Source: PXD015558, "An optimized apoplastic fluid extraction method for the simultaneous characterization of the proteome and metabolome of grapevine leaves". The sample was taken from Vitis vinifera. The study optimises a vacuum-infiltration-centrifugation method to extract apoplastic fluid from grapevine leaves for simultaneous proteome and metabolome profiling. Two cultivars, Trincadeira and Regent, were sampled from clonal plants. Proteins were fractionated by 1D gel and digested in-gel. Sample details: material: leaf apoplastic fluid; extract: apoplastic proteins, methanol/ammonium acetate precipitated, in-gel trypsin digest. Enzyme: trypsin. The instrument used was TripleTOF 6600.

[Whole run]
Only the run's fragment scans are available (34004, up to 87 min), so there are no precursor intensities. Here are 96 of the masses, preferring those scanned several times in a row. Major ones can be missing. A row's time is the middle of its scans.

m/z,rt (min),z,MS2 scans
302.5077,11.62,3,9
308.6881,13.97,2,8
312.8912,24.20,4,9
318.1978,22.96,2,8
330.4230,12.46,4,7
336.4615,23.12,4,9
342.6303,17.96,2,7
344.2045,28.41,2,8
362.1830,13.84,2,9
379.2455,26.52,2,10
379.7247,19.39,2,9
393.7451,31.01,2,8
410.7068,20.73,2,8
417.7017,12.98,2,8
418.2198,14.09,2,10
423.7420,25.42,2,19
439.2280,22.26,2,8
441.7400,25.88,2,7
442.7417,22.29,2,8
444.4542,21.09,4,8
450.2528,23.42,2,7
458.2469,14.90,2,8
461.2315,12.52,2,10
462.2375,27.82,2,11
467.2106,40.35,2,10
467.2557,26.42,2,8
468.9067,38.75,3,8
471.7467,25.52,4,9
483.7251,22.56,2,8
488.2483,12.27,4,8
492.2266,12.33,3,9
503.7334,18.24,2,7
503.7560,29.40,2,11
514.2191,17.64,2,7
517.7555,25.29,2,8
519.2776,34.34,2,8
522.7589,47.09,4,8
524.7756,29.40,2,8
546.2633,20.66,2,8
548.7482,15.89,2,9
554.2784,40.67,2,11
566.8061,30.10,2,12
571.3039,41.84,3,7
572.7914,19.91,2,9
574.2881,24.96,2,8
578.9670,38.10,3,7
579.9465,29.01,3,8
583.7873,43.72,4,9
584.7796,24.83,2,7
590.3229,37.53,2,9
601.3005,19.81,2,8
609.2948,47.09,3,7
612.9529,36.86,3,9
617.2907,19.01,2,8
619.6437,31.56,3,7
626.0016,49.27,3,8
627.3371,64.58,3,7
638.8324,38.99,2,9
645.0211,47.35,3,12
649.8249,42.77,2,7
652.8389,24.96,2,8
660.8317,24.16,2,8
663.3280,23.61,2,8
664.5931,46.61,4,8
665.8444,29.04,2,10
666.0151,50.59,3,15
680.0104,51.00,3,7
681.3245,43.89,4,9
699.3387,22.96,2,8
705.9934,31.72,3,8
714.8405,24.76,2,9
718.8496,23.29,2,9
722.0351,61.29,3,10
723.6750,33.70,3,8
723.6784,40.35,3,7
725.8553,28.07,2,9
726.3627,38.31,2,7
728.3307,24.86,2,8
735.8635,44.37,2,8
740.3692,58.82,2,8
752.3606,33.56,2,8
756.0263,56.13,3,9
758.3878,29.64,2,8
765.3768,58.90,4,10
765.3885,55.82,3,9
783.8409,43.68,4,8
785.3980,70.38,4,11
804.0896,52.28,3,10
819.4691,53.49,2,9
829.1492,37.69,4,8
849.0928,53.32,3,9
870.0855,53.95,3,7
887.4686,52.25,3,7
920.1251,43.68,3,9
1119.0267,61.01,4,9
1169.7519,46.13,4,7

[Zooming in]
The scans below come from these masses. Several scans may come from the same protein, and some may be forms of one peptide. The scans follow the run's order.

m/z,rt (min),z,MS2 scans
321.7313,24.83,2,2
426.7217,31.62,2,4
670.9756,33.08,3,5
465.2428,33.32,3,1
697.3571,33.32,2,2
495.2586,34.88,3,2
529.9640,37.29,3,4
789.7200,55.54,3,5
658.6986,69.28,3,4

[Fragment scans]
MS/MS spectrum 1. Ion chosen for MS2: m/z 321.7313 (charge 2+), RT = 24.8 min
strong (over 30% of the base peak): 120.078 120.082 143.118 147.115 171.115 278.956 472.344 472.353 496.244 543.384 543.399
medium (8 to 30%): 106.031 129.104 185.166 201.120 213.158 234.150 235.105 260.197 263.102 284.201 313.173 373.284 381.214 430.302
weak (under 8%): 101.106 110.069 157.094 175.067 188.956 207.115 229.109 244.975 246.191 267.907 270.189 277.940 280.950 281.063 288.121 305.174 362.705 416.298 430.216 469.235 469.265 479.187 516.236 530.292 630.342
Suggested sequence: no confident match

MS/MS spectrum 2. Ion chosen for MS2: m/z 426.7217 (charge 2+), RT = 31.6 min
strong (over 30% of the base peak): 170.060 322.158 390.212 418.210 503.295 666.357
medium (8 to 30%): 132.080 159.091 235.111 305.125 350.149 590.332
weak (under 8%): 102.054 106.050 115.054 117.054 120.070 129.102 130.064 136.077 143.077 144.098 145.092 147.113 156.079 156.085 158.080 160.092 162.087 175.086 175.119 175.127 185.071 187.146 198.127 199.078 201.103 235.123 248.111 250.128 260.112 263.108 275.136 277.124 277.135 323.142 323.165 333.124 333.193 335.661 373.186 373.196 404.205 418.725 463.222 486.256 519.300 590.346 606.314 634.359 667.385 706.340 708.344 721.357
Suggested sequence: WYLGGTR [highly likely, 85%] / something unlisted [less likely, 15%]
Source protein: Chalcone-flavonone isomerase family protein (CHI3_0, A0A438J2L0)
Fragment matches: Imm-Y 136.077; Imm-W 159.091; Imm-W+i 160.092; y1 175.119; a2 322.158; a2+i 323.165; y3 333.193; b2 350.149; y4-NH3 373.186; y4 390.212; parent-NH3²⁺ 418.210; b3 463.222; y5-NH3 486.256; y5 503.295; y6 666.357

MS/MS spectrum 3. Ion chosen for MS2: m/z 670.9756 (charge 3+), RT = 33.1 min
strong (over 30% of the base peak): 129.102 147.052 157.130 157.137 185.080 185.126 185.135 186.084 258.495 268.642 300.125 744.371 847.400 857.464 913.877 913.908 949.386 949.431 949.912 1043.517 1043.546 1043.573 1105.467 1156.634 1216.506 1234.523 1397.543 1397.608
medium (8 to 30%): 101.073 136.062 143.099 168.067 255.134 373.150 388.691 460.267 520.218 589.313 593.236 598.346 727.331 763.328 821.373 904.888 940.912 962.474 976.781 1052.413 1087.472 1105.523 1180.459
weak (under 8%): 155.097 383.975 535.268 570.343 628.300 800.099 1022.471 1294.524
Suggested sequence: LAADDKYEEEEEEALEK [almost certain, 99%]
Source protein: Chalcone-flavonone isomerase family protein (CHI3_0, A0A438J2L0)
Fragment matches: y1-H2O 129.102; a2 157.137; b2 185.126; y4 460.267; y5 589.313; y12²⁺ 763.328; y7 847.400; y15-H2O²⁺ 904.888; y15²⁺ 913.908; y16-NH3²⁺ 940.912; y16²⁺ 949.431; y9-H2O 1087.472; y9 1105.467; y10-H2O 1216.506; y10 1234.523; y11 1397.608

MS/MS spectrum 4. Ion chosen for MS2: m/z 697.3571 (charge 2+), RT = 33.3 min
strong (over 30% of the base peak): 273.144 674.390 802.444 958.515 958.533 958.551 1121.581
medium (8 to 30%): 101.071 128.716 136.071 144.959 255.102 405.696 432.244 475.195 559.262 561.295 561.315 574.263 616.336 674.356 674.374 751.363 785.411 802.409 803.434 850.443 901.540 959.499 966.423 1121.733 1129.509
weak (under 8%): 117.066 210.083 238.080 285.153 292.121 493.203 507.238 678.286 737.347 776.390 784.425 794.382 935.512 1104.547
Suggested sequence: GSQYGVQLESAVR [almost certain, 99%]
Source protein: Chalcone-flavonone isomerase family protein (CHI3_0, A0A438J2L0)
Fragment matches: Imm-Q 101.071; a2 117.066; b3-H2O 255.102; int GVQ 285.153; y4 432.244; b5-H2O 475.195; b5 493.203; y5 561.295; b6-H2O 574.263; y11-H2O²⁺ 616.336; y6 674.390; y7-H2O 784.425; y7-NH3 785.411; y7 802.444; y7+i 803.434; y8 901.540; y9 958.533; y10-NH3 1104.547; y10 1121.581

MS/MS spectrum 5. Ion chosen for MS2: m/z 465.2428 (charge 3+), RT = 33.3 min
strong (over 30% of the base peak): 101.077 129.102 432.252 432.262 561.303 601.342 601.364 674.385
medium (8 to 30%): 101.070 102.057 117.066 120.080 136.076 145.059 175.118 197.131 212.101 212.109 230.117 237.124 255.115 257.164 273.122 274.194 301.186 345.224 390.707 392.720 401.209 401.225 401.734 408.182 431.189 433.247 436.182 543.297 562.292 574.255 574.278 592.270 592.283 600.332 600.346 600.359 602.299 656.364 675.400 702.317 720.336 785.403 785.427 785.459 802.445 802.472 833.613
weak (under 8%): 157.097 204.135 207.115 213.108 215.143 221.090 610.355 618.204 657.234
Same neutral mass as scan 4, at another charge and at about the same time. Recurring here: scan 4's y4, y5, y6 and y7.
Suggested sequence: GSQYGVQLESAVR [almost certain, 99%]
Source protein: Chalcone-flavonone isomerase family protein (CHI3_0, A0A438J2L0)
Fragment matches: Imm-Q 101.070; Imm-E 102.057; a2 117.066; int GV-CO 129.102; Imm-Y 136.076; b2 145.059; int GV 157.097; y1 175.118; int YG 221.090; b3-H2O 255.115; y2-NH3 257.164; b3 273.122; y2 274.194; y3 345.224; y7-H2O²⁺ 392.720; int LESA 401.209; y7²⁺ 401.734; a4 408.182; y4 432.252; b4 436.182; y5-H2O 543.297; y5 561.303; b6-H2O 574.255; b6 592.270; y6-H2O 656.364; y6 674.385; b7-H2O 702.317; b7 720.336; y7-NH3 785.427; y7 802.445

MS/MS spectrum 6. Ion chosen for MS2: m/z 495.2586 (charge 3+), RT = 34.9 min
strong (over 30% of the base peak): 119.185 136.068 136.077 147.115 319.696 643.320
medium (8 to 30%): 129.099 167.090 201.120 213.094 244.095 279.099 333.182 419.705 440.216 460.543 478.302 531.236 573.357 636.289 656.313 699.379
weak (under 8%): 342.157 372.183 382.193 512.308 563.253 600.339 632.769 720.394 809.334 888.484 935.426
Suggested sequence: unknown

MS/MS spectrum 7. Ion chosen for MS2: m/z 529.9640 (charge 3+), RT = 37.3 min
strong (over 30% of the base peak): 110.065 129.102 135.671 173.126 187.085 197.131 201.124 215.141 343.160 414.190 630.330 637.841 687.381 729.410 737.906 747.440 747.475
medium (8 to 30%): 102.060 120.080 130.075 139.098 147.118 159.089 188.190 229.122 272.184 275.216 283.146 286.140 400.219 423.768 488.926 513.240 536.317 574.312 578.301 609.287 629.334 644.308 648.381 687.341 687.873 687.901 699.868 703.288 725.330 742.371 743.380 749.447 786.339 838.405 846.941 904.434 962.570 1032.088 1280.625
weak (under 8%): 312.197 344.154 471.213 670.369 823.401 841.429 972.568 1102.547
Suggested sequence: ITVENANVVEMIKK [almost certain, 99%]
Source protein: Chalcone-flavonone isomerase family protein (CHI3_0, A0A438J2L0)
Fragment matches: y1-H2O 129.102; y1 147.118; b2-H2O 197.131; b2 215.141; y2 275.216; int VEN 343.160; y7²⁺ 423.768; y11-NH3²⁺ 629.334; y11²⁺ 637.841; y5 648.381; y12²⁺ 687.381; y12²⁺+i 687.873; b7-NH3 725.330; y6-H2O 729.410; y13²⁺ 737.906; b7 742.371; y6 747.440; b8-H2O 823.401; b8 841.429

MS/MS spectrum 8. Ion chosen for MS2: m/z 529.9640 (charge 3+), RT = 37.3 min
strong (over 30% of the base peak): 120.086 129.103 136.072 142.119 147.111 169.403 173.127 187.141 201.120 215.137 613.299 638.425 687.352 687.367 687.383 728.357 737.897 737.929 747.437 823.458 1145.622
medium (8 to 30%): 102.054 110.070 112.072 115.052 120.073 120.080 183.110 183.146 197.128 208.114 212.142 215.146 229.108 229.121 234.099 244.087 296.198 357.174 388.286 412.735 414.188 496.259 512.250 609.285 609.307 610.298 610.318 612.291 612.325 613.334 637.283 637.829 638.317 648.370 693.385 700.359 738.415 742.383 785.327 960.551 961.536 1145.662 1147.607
The same precursor as scan 7 and at about the same time. Shared peaks include scan 7's b2, b7, y5, y6, y11²⁺, y12²⁺ and y13²⁺.
Suggested sequence: ITVENANVVEMIKK [almost certain, 99%]
Source protein: Chalcone-flavonone isomerase family protein (CHI3_0, A0A438J2L0)
Fragment matches: Imm-E 102.054; y1-H2O 129.103; y1 147.111; a2 187.141; b2-H2O 197.128; b2 215.137; b3-H2O 296.198; y3 388.286; b6-H2O 610.318; y11²⁺ 637.829; y5 648.370; y12²⁺ 687.383; y13²⁺ 737.897; b7 742.383; y6 747.437; y8 960.551; y10 1145.622

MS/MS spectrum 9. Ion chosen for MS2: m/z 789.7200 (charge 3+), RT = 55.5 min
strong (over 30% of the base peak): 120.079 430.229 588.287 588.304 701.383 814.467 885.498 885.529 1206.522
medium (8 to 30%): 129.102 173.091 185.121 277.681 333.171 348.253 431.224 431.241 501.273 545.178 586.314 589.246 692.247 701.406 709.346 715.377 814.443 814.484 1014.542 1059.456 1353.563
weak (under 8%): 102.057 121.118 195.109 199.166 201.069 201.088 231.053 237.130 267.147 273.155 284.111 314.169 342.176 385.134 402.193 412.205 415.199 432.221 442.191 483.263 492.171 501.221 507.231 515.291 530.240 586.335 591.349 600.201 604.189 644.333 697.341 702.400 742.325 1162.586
Suggested sequence: SGKELAENDDFFEALISAPGEK [almost certain, 99%]
Source protein: Chalcone-flavonone isomerase family protein (CHI3_0, A0A438J2L0)
Fragment matches: Imm-E 102.057; Imm-F 120.079; y1-H2O 129.102; int AE-CO 173.091; int AE 201.088; b3 273.155; int ELA 314.169; y3 333.171; b4 402.193; y4-H2O 412.205; b8²⁺ 415.199; y4 430.229; y5-H2O 483.263; int NDDF 492.171; y5 501.273; b5 515.291; b10²⁺ 530.240; b6 586.314; y6 588.304; b7-H2O 697.341; y7 701.383; b7 715.377; y8 814.467; y9 885.498; y10 1014.542; b10 1059.456; b11 1206.522; b12 1353.563

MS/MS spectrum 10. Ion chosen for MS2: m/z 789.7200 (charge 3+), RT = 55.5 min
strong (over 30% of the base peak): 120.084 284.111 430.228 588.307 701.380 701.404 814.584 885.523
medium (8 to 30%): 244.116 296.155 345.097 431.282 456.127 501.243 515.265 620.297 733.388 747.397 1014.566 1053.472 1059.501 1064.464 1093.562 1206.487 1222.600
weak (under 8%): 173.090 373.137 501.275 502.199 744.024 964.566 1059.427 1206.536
Same precursor as scan 9 and at about the same time. The peaks in common include scan 9's b11, y4, y5, y6 and y7.
Suggested sequence: SGKELAENDDFFEALISAPGEK [highly likely, 90%]
Source protein: Chalcone-flavonone isomerase family protein (CHI3_0, A0A438J2L0)
Fragment matches: Imm-F 120.084; y4 430.228; y5 501.275; b5 515.265; y6 588.307; y7 701.380; y9 885.523; y10 1014.566; b10 1059.427; b11 1206.536

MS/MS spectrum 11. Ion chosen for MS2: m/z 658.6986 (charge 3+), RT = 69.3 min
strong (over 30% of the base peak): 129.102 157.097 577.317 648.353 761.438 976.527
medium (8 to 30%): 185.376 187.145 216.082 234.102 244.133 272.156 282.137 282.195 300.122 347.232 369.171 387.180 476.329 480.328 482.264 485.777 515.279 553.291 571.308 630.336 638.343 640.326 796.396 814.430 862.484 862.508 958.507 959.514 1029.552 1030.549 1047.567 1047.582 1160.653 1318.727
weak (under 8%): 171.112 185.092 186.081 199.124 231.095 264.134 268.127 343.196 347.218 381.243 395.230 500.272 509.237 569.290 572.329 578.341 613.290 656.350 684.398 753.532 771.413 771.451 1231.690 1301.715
Suggested sequence: GVSPTTISALANTLATELSK [almost certain, 99%]
Source protein: Chalcone-flavonone isomerase family protein (CHI3_0, A0A438J2L0)
Fragment matches: a2 129.102; b2 157.097; int SP 185.092; int TE 231.095; b3 244.133; int ISA 272.156; int SALA 343.196; y3 347.232; int PTTIS 500.272; y10-H2O²⁺ 515.279; int PTTISA 571.308; y5 577.317; y6-H2O 630.336; b7-H2O 638.343; y6 648.353; b7 656.350; y7 761.438; b9 814.430; y8 862.484; y9-H2O 958.507; y9-NH3 959.514; y9 976.527; y10-H2O 1029.552; y10-NH3 1030.549; y10 1047.567; y11 1160.653; y12 1231.690; y13 1318.727

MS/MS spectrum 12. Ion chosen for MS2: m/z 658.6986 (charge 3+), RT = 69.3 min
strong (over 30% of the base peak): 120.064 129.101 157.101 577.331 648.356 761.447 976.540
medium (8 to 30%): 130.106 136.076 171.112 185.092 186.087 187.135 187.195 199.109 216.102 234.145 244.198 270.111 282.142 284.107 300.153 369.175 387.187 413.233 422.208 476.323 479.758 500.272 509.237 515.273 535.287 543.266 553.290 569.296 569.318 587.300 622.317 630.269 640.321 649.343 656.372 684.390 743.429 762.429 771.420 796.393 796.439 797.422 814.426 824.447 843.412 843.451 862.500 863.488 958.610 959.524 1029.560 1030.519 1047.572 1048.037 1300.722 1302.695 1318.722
Same precursor as scan 11 and at about the same time. Recurring here: scan 11's b9, y5, y6, y7, y8, y9, y10 and y13.
Suggested sequence: GVSPTTISALANTLATELSK [almost certain, 99%]
Source protein: Chalcone-flavonone isomerase family protein (CHI3_0, A0A438J2L0)
Fragment matches: a2 129.101; a2+i 130.106; b2 157.101; int PT-CO 171.112; int SP 185.092; int AN 186.087; int PT 199.109; int NT 216.102; y2 234.145; int PTT-H2O 282.142; int PTT 300.153; int SPTT 387.187; y9-H2O²⁺ 479.758; int PTTIS 500.272; y10-H2O²⁺ 515.273; b6 543.266; y5 577.331; y6 648.356; b7 656.372; y7-H2O 743.429; y7 761.447; b9-H2O 796.439; b9 814.426; y8 862.500; y8+i 863.488; y9-NH3 959.524; y9 976.540; y10-H2O 1029.560; y10-NH3 1030.519; y10 1047.572; y13-H2O 1300.722; y13 1318.722

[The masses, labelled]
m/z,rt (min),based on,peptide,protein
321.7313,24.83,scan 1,not assigned,-
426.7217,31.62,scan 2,WYLGGTR,Chalcone-flavonone isomerase family protein (A0A438J2L0)
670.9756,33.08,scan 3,LAADDKYEEEEEEALEK,Chalcone-flavonone isomerase family protein (A0A438J2L0)
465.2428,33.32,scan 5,GSQYGVQLESAVR,Chalcone-flavonone isomerase family protein (A0A438J2L0)
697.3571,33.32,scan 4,GSQYGVQLESAVR,Chalcone-flavonone isomerase family protein (A0A438J2L0)
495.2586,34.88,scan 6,not assigned,-
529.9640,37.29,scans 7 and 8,ITVENANVVEMIKK,Chalcone-flavonone isomerase family protein (A0A438J2L0)
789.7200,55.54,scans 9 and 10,SGKELAENDDFFEALISAPGEK,Chalcone-flavonone isomerase family protein (A0A438J2L0)
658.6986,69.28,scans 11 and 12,GVSPTTISALANTLATELSK,Chalcone-flavonone isomerase family protein (A0A438J2L0)

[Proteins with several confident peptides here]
- Scans 2, 3, 4, 5, 7, 8, 9, 10, 11 and 12: 6 peptides of Chalcone-flavonone isomerase family protein (CHI3_0, A0A438J2L0). These scans cover residues 110-131, 143-155, 158-174 and 215-255 of its 255 residues.